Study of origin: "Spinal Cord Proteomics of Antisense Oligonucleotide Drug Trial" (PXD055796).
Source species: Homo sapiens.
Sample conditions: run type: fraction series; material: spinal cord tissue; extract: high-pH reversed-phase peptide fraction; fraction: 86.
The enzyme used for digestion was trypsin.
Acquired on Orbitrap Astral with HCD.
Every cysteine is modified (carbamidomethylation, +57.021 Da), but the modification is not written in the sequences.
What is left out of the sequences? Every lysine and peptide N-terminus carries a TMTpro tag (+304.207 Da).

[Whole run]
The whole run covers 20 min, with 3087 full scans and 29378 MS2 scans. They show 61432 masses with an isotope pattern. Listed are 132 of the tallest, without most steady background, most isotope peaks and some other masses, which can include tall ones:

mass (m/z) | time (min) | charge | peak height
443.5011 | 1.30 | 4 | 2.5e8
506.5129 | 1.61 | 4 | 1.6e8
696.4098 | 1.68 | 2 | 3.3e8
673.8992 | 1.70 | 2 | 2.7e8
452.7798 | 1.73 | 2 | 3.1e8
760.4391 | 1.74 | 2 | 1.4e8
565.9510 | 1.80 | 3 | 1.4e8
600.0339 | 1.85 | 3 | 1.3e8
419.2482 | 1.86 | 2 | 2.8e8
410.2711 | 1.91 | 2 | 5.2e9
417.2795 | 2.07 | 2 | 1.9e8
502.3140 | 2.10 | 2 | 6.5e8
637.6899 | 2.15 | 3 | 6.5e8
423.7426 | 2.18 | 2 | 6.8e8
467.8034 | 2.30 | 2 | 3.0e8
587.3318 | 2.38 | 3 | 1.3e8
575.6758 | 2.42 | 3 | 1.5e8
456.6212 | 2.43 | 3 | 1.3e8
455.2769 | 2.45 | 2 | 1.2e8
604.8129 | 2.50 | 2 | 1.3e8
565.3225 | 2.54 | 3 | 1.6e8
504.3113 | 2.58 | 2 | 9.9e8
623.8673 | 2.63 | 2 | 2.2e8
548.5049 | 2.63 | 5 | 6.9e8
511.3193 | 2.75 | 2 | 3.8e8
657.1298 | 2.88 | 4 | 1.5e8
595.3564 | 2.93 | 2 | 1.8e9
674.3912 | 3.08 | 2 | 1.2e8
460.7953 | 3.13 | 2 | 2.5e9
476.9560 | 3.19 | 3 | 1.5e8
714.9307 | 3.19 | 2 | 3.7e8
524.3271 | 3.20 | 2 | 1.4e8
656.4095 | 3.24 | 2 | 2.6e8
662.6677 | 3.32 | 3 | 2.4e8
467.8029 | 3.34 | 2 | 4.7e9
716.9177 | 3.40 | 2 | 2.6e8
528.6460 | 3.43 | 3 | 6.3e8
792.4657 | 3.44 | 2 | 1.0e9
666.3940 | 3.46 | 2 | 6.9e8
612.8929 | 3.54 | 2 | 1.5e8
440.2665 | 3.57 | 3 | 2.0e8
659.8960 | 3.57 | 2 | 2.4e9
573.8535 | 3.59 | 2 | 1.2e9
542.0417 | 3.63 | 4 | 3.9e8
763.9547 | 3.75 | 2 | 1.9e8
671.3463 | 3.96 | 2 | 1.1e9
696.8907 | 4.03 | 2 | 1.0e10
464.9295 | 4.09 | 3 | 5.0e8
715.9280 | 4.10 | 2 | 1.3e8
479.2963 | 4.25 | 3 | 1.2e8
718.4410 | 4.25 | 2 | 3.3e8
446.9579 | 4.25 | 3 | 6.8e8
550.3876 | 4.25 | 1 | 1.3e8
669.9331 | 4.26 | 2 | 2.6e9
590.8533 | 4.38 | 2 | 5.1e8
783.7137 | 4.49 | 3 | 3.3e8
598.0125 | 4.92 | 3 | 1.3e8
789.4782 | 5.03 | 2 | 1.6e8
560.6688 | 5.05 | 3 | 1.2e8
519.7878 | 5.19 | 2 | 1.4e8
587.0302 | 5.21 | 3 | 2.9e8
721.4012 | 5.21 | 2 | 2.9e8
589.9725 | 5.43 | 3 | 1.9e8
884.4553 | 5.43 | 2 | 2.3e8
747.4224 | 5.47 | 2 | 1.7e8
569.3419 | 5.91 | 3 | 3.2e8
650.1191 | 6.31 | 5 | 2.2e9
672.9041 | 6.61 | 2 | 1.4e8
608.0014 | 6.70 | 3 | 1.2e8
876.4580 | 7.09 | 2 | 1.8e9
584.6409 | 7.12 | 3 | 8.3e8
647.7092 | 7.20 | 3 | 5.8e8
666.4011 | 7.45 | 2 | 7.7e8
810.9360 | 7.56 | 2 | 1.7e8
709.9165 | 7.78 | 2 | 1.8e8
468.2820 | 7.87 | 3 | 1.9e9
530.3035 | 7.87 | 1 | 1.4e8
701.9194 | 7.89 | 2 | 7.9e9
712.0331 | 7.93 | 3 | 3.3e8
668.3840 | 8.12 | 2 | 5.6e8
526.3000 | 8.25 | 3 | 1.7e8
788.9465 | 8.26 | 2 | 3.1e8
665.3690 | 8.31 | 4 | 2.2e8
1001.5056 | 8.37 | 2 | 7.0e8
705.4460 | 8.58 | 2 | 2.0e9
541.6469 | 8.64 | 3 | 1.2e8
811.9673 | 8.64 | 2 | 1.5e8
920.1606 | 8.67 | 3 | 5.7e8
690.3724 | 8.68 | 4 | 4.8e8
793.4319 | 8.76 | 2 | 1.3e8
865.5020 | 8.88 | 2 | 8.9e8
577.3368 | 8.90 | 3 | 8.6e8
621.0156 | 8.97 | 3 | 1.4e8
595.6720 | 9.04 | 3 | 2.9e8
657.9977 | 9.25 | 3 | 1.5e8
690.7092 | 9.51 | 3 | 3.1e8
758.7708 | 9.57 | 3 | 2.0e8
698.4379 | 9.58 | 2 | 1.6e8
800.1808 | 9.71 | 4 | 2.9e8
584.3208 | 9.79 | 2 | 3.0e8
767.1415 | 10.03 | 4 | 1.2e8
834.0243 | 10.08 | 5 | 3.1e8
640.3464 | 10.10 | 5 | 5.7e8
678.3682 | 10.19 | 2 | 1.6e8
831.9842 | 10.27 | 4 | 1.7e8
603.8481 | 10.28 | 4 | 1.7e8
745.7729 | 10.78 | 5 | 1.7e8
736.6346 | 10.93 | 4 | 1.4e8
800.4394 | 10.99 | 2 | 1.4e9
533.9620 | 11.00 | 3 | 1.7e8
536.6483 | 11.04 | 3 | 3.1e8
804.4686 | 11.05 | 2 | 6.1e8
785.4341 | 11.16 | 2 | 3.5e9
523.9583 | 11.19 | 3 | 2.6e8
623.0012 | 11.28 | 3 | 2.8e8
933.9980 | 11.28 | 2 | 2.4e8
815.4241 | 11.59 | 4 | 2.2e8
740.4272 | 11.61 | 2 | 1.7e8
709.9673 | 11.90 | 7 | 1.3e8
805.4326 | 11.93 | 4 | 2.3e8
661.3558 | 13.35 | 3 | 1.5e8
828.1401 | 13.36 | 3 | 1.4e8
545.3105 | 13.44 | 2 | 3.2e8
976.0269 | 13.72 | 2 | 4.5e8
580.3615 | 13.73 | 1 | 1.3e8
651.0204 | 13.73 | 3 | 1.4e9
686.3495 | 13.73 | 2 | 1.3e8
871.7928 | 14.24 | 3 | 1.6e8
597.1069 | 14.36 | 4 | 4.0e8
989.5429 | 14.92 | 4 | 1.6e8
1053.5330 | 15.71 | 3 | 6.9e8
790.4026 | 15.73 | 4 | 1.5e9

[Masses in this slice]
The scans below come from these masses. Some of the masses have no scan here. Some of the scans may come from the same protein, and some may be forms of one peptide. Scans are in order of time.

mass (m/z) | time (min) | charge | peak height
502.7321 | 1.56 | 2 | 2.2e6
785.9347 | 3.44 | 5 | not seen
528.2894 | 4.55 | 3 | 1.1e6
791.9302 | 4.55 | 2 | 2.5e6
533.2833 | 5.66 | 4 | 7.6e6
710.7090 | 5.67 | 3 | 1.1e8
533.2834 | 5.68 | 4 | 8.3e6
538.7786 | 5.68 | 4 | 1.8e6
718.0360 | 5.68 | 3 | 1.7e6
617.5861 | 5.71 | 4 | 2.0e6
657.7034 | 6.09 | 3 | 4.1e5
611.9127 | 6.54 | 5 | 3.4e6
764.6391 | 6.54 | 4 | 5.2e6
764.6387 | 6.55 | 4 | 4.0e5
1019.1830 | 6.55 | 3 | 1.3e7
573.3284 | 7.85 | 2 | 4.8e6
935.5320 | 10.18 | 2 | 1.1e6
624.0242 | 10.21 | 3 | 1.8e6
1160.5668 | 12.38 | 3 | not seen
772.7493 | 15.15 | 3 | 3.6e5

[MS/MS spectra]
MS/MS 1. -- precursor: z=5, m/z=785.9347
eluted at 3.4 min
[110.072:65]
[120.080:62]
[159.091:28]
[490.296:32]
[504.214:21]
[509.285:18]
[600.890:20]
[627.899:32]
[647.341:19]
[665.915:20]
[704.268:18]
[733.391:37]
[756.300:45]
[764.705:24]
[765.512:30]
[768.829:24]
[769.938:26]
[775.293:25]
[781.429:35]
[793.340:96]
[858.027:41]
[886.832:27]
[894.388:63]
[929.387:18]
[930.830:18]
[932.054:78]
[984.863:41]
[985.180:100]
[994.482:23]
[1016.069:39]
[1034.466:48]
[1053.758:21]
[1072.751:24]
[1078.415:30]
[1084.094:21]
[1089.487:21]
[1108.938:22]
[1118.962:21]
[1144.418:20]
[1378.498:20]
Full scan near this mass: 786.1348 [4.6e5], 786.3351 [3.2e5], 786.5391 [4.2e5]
Best hit: GQWGFPSCRPCVCNGHADECNTHTGACLGCR (confidence 90%)
From: Laminin subunit beta-2 (LAMB2, P55268)
Peak labels:
| m/z | ion |
|---|---|
| 793.340 | y7 |
| 932.054 | b21(3+) |
| 110.072 | imm(H) |
| 894.388 | y8 |
| 120.080 | imm(F) |
| 1034.466 | b15(2+) |
| 1016.069 | y26(3+) |
| 733.391 | b4 |
| 490.296 | b2 |
| 159.091 | imm(W) |
| 1084.094 | y28(3+) |

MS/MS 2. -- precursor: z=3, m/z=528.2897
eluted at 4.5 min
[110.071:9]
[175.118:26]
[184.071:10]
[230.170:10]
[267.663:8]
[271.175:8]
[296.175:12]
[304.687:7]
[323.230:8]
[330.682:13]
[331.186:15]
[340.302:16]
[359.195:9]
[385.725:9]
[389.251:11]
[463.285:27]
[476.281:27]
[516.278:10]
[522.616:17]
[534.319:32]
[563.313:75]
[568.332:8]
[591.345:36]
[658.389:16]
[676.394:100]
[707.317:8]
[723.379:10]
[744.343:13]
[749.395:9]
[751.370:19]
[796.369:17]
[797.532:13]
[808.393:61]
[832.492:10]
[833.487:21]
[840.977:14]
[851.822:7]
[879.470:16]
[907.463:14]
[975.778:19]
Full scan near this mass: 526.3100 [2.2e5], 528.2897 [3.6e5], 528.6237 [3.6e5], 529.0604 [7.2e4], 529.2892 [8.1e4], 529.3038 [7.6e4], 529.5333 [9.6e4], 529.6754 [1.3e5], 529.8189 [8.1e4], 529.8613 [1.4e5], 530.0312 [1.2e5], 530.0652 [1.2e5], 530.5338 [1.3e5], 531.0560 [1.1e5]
Best hit: TGAGCGVLSSTLR (confidence 99%)
From: Ribonuclease inhibitor (RNH1, P13489)
Peak labels:
| m/z | ion |
|---|---|
| 676.394 | y6 |
| 563.313 | y5 |
| 808.393 | b6 |
| 591.345 | b4 |
| 534.319 | b3 |
| 476.281 | y4 |
| 463.285 | b2 |
| 175.118 | y1 |
| 751.370 | b5 |
| 522.616 | precursor-NH3(3+) |
| 879.470 | a7 |
| 658.389 | y6-H2O |
| 907.463 | b7 |
| 389.251 | y3 |
| 832.492 | y8 |
| 723.379 | a5 |
| 271.175 | y2-NH3 |

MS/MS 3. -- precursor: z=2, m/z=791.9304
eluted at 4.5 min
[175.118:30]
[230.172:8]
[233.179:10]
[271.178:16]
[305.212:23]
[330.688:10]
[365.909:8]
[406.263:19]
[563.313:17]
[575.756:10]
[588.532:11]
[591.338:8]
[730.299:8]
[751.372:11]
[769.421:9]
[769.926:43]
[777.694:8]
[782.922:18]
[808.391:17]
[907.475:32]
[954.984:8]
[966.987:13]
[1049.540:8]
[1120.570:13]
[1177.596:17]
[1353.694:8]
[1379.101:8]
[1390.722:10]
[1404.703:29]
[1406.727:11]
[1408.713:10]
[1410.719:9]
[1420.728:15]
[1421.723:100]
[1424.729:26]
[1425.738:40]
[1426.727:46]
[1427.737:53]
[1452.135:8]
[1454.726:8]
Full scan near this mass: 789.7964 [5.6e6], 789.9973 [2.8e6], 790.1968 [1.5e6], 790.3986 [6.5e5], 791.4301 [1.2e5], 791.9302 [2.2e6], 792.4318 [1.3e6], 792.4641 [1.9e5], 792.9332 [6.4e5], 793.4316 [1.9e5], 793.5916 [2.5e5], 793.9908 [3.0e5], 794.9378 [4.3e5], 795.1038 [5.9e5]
The same neutral mass as scan 2, in a different charge state and at about the same time. Shared peaks include scan 2's b4, b5, b6, b7, y1 and y5.
Best hit: TGAGCGVLSSTLR (confidence 99%)
From: Ribonuclease inhibitor (RNH1, P13489)
Peak labels:
| m/z | ion |
|---|---|
| 907.475 | b7 |
| 175.118 | y1 |
| 305.212 | tag ion |
| 406.263 | b1 |
| 782.922 | precursor-H2O(2+) |
| 563.313 | y5 |
| 1177.596 | y12 |
| 808.391 | b6 |
| 271.178 | y2-NH3 |
| 1120.570 | y11 |
| 751.372 | b5 |
| 1390.722 | b12-H2O |
| 1049.540 | y10 |
| 591.338 | b4 |

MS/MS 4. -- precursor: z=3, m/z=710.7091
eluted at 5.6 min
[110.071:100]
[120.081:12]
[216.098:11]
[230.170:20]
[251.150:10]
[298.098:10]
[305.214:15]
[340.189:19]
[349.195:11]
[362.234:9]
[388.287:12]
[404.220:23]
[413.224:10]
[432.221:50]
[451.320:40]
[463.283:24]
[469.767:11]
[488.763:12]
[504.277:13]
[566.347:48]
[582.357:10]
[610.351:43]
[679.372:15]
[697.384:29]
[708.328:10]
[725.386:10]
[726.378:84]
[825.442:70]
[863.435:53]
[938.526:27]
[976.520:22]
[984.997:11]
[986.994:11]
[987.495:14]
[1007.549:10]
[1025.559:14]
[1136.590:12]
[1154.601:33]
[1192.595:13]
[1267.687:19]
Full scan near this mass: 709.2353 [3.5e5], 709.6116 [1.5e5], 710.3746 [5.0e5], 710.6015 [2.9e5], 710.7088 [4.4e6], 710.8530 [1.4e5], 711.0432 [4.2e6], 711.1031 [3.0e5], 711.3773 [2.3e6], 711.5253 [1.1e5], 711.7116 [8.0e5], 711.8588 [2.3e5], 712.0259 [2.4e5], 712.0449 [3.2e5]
Best hit: GTFSQLSELHCDK (confidence 99%)
From: Hemoglobin subunit delta (HBD, P02042) (or a close relative)
Peak labels:
| m/z | ion |
|---|---|
| 110.071 | imm(H) |
| 726.378 | y3 |
| 825.442 | b5 |
| 863.435 | y4 |
| 432.221 | y4(2+) |
| 566.347 | y2 |
| 610.351 | b3 |
| 451.320 | y1 |
| 1154.601 | b8 |
| 697.384 | b4 |
| 938.526 | b6 |
| 463.283 | b2 |
| 976.520 | y5 |
| 1267.687 | b9 |
| 679.372 | b4-H2O |
| 305.214 | tag ion |
| 1025.559 | b7 |
| 1192.595 | y7 |
| 488.763 | y5(2+) |
| 120.081 | imm(F) |
| 1136.590 | b8-H2O |
| 216.098 | SQ internal |
| 298.098 | HC internal |
| 1007.549 | b7-H2O |
| 251.150 | LH internal |
| 582.357 | a3 |
| 362.234 | b1 |

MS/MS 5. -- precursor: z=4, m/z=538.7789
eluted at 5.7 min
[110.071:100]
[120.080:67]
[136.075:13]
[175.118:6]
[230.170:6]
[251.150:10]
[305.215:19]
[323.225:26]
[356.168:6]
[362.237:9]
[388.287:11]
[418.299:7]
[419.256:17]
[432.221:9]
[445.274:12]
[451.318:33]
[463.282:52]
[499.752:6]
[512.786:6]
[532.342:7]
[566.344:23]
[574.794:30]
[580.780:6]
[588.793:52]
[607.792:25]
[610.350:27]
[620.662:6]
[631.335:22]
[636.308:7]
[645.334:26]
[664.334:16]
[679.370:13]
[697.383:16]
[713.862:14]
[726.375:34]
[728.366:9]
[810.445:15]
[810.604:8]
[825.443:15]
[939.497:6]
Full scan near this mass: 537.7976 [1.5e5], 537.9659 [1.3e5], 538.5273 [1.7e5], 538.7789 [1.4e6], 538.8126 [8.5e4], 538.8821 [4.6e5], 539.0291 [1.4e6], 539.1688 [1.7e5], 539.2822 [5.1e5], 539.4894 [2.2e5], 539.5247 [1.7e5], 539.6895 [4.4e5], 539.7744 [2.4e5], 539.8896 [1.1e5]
Compared with scan 4, the neutral mass is about 21.98 Da heavier. Recurring here: that scan's b2, b3, b4, b5, y1, y2, y3 and y4(2+).
Best hit: GTFSQLSELHCDK with a sodium ion in place of a proton (+21.982 Da) (unlocalised) (confidence 90%)
From: Hemoglobin subunit delta (HBD, P02042) (or a close relative)
Peak labels:
| m/z | ion |
|---|---|
| 110.071 | imm(H) |
| 120.080 | imm(F) |
| 463.282 | b2 |
| 726.375 | y3 |
| 451.318 | y1 |
| 610.350 | b3 |
| 607.792 | y7(2+) |
| 566.344 | y2 |
| 305.215 | tag ion |
| 664.334 | y8(2+) |
| 697.383 | b4 |
| 825.443 | b5 |
| 713.862 | b10(2+) |
| 679.370 | b4-H2O |
| 445.274 | b2-H2O |
| 251.150 | LH internal |
| 432.221 | y4(2+) |
| 362.237 | b1 |
| 728.366 | y9(2+) |

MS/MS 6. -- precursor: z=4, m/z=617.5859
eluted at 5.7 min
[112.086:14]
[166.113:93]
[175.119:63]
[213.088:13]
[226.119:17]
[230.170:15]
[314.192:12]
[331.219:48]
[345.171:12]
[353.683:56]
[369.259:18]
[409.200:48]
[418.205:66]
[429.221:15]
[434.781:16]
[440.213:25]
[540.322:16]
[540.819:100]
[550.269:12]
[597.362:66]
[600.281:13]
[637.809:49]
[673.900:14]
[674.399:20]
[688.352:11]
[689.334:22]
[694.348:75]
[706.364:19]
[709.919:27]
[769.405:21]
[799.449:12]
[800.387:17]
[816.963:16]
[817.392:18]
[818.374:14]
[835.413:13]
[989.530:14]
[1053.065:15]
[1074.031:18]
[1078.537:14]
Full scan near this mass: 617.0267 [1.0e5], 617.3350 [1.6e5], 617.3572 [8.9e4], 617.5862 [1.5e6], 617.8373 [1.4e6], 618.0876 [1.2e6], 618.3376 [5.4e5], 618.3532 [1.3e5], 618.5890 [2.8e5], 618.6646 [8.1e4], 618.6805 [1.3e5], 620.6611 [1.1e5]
Best hit: KMPDLPGAVDEPYDRR (confidence 99%)
From: Kynurenine--oxoglutarate transaminase 1 (KYAT1, Q16773)
Peak labels:
| m/z | ion |
|---|---|
| 540.819 | b4(2+) |
| 166.113 | y2(2+) |
| 694.348 | y12(2+) |
| 418.205 | y6(2+) |
| 597.362 | b5(2+) |
| 175.119 | y1 |
| 353.683 | y5(2+) |
| 637.809 | y11(2+) |
| 409.200 | y6-H2O(2+) |
| 331.219 | y2 |
| 709.919 | b8(2+) |
| 440.213 | PGAVD internal |
| 689.334 | y5-NH3 |
| 674.399 | b7(2+) |
| 706.364 | y5 |
| 817.392 | y6-H2O |
| 369.259 | b1(2+) |
| 800.387 | y14(2+) |
| 226.119 | PGA internal |
| 816.963 | b10(2+) |
| 434.781 | b2(2+) |
| 429.221 | y3-NH3 |
| 112.086 | imm(R-NH3) |
| 818.374 | y6-NH3 |
| 213.088 | PD internal |
| 345.171 | y5-NH3(2+) |
| 314.192 | y2-NH3 |
| 688.352 | y5-H2O |

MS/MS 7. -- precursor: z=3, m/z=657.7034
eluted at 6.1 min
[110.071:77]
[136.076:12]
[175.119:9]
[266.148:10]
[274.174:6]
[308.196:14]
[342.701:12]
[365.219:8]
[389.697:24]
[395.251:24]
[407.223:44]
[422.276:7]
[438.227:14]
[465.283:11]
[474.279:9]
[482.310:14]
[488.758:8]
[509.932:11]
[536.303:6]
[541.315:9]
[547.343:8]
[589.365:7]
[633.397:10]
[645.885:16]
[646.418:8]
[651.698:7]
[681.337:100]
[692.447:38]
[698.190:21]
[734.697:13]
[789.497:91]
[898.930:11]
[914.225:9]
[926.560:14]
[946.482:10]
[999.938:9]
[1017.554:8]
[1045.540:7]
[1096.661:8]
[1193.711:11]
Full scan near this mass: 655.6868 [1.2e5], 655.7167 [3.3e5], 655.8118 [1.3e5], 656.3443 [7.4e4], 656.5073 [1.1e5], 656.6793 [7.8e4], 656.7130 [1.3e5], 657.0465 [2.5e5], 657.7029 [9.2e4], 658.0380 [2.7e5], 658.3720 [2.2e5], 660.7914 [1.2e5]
Best hit: SSSDPPAVHPPLPPLR (confidence 99%)
From: Arf-GAP with SH3 domain, ANK repeat and PH domain-containing protein 2 (ASAP2, O43150)
Peak labels:
| m/z | ion |
|---|---|
| 681.337 | b4 |
| 789.497 | y7 |
| 110.071 | imm(H) |
| 692.447 | y6 |
| 395.251 | y7(2+) |
| 645.885 | y12(2+) |
| 308.196 | PPL internal |
| 926.560 | y8 |
| 482.310 | y4 |
| 1193.711 | y11 |
| 465.283 | y4-NH3 |
| 266.148 | PPA internal |
| 946.482 | b7 |
| 175.119 | y1 |
| 1096.661 | y10 |
| 365.219 | PPAV internal |
| 1017.554 | a8 |
| 651.698 | precursor-H2O(3+) |
| 1045.540 | b8 |

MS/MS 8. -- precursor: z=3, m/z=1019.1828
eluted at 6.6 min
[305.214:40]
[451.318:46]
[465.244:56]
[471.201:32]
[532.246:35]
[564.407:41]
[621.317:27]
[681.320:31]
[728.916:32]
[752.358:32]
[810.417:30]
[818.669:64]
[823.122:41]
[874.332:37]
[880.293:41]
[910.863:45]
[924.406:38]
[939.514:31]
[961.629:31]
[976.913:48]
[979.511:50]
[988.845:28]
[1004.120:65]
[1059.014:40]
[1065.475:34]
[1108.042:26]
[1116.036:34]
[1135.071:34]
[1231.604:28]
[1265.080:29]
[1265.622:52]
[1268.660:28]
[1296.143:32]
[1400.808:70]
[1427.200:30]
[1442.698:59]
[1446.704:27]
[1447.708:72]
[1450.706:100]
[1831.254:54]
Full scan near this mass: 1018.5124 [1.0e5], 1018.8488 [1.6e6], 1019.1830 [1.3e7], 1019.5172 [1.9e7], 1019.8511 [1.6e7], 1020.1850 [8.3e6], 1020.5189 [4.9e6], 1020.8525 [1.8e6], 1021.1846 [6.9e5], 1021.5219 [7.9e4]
Best hit: CESAPGCGVWQRPVIDNPNYK (confidence 90%)
From: Calnexin (CANX, P27824)
Peak labels:
| m/z | ion |
|---|---|
| 465.244 | b1 |
| 451.318 | y1 |
| 305.214 | tag ion |
| 1059.014 | b16(2+) |
| 1116.036 | b17(2+) |
| 752.358 | b4 |
| 1296.143 | y20(2+) |
| 681.320 | b3 |
| 939.514 | y5 |

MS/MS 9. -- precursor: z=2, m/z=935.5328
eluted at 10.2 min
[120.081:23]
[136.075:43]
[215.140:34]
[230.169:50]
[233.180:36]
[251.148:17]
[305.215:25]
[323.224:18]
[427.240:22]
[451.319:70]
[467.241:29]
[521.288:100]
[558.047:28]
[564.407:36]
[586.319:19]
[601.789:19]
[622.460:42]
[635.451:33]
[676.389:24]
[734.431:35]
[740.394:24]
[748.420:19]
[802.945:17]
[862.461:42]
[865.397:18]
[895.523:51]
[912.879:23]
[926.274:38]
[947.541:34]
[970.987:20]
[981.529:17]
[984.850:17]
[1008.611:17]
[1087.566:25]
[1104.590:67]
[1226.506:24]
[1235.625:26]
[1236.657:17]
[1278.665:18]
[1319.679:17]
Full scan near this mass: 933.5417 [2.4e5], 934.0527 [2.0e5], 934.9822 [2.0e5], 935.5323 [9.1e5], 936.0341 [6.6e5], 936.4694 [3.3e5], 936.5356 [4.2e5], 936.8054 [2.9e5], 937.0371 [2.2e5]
Best hit: TDLNNLEMAIK (confidence 99%)
From: Oxidation resistance protein 1 (OXR1, Q8N573)
Peak labels:
| m/z | ion |
|---|---|
| 521.288 | b2 |
| 451.319 | y1 |
| 1104.590 | b7 |
| 895.523 | y5 |
| 862.461 | b5 |
| 564.407 | y2 |
| 635.451 | y3 |
| 1235.625 | b8 |
| 305.215 | tag ion |
| 1087.566 | b7-NH3 |
| 748.420 | b4 |
| 1008.611 | y6 |

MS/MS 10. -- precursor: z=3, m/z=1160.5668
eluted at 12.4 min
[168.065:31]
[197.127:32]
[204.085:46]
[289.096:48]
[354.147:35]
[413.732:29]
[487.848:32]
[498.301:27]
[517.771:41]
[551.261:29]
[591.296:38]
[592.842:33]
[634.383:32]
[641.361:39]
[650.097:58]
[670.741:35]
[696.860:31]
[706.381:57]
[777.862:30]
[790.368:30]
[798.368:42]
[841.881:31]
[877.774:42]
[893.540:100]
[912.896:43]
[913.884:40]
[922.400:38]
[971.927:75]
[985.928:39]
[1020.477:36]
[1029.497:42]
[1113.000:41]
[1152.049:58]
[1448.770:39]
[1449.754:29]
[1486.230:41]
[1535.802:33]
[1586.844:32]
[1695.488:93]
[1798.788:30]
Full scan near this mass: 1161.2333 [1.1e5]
Best hit: TYHFQAEDEQECQIWMSVLQNSK (confidence 60%)
From: Arf-GAP with SH3 domain, ANK repeat and PH domain-containing protein 2 (ASAP2, O43150), if the peptide is right
Peak labels:
| m/z | ion |
|---|---|
| 893.540 | y5 |
| 706.381 | b3 |
| 912.896 | b12-H2O(2+) |
| 517.771 | b6-H2O(2+) |
| 985.928 | b13(2+) |
| 591.296 | b7(2+) |
| 634.383 | y3-H2O |
| 841.881 | b11(2+) |

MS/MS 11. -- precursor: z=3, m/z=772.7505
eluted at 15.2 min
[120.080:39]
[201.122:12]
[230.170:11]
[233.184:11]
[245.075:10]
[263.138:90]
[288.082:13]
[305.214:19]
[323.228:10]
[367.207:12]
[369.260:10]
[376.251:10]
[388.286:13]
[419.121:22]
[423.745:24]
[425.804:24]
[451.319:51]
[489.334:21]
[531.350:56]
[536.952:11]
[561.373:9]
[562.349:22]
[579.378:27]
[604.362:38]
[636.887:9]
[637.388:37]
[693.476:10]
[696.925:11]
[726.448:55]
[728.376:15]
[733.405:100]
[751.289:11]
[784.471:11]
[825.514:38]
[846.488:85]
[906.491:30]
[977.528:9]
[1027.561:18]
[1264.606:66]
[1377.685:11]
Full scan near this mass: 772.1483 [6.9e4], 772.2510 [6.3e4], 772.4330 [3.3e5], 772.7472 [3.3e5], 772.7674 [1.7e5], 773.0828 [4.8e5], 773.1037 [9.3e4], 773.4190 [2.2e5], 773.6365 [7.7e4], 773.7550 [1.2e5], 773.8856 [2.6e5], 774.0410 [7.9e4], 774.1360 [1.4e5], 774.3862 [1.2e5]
Best hit: KIPNPDFFEDLEPF (confidence 99%)
From: Calnexin (CANX, P27824)
Peak labels:
| m/z | ion |
|---|---|
| 263.138 | y2 |
| 531.350 | b4(2+) |
| 120.080 | imm(F) |
| 637.388 | b6(2+) |
| 906.491 | b10(2+) |
| 425.804 | b2(2+) |
| 305.214 | tag ion |
| 1027.561 | b12(2+) |
| 751.289 | PDFFED internal |
| 369.260 | b1(2+) |

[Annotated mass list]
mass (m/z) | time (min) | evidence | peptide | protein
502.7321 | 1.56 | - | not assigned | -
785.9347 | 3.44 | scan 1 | GQWGFPSCRPCVCNGHADECNTHTGACLGCR | LAMB2
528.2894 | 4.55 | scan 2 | TGAGCGVLSSTLR | RNH1
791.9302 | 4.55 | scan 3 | TGAGCGVLSSTLR | RNH1
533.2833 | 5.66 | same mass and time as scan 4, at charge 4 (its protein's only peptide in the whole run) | GTFSQLSELHCDK | HBD (or a close relative) (rests on one peptide)
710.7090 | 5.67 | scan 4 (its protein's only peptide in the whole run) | GTFSQLSELHCDK | HBD (or a close relative) (rests on one peptide)
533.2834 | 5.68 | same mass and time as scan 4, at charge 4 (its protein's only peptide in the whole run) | GTFSQLSELHCDK | HBD (or a close relative) (rests on one peptide)
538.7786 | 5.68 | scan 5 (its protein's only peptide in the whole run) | GTFSQLSELHCDK, carrying a sodium ion in place of a proton (+21.982 Da) at an undetermined site | HBD (or a close relative) (rests on one peptide)
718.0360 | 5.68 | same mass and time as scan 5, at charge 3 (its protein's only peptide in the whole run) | GTFSQLSELHCDK, carrying a sodium ion in place of a proton (+21.982 Da) at an undetermined site | HBD (or a close relative) (rests on one peptide)
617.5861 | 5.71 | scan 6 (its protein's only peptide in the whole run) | KMPDLPGAVDEPYDRR | KYAT1 (rests on one peptide)
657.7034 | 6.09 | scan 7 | SSSDPPAVHPPLPPLR | ASAP2
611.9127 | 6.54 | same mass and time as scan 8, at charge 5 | CESAPGCGVWQRPVIDNPNYK | CANX
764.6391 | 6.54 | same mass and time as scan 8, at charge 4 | CESAPGCGVWQRPVIDNPNYK | CANX
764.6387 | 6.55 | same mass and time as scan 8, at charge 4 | CESAPGCGVWQRPVIDNPNYK | CANX
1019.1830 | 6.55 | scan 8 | CESAPGCGVWQRPVIDNPNYK | CANX
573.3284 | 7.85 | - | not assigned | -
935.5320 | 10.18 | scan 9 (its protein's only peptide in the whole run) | TDLNNLEMAIK | OXR1 (rests on one peptide)
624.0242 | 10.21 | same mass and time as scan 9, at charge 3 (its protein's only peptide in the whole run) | TDLNNLEMAIK | OXR1 (rests on one peptide)
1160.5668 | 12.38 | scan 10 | TYHFQAEDEQECQIWMSVLQNSK (uncertain) | ASAP2, if the peptide is right
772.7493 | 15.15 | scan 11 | KIPNPDFFEDLEPF | CANX

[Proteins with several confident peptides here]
- Scans 8 and 11: 2 peptides of Calnexin (CANX, P27824). These scans cover residues 360-380 and 401-414 of its 592 residues.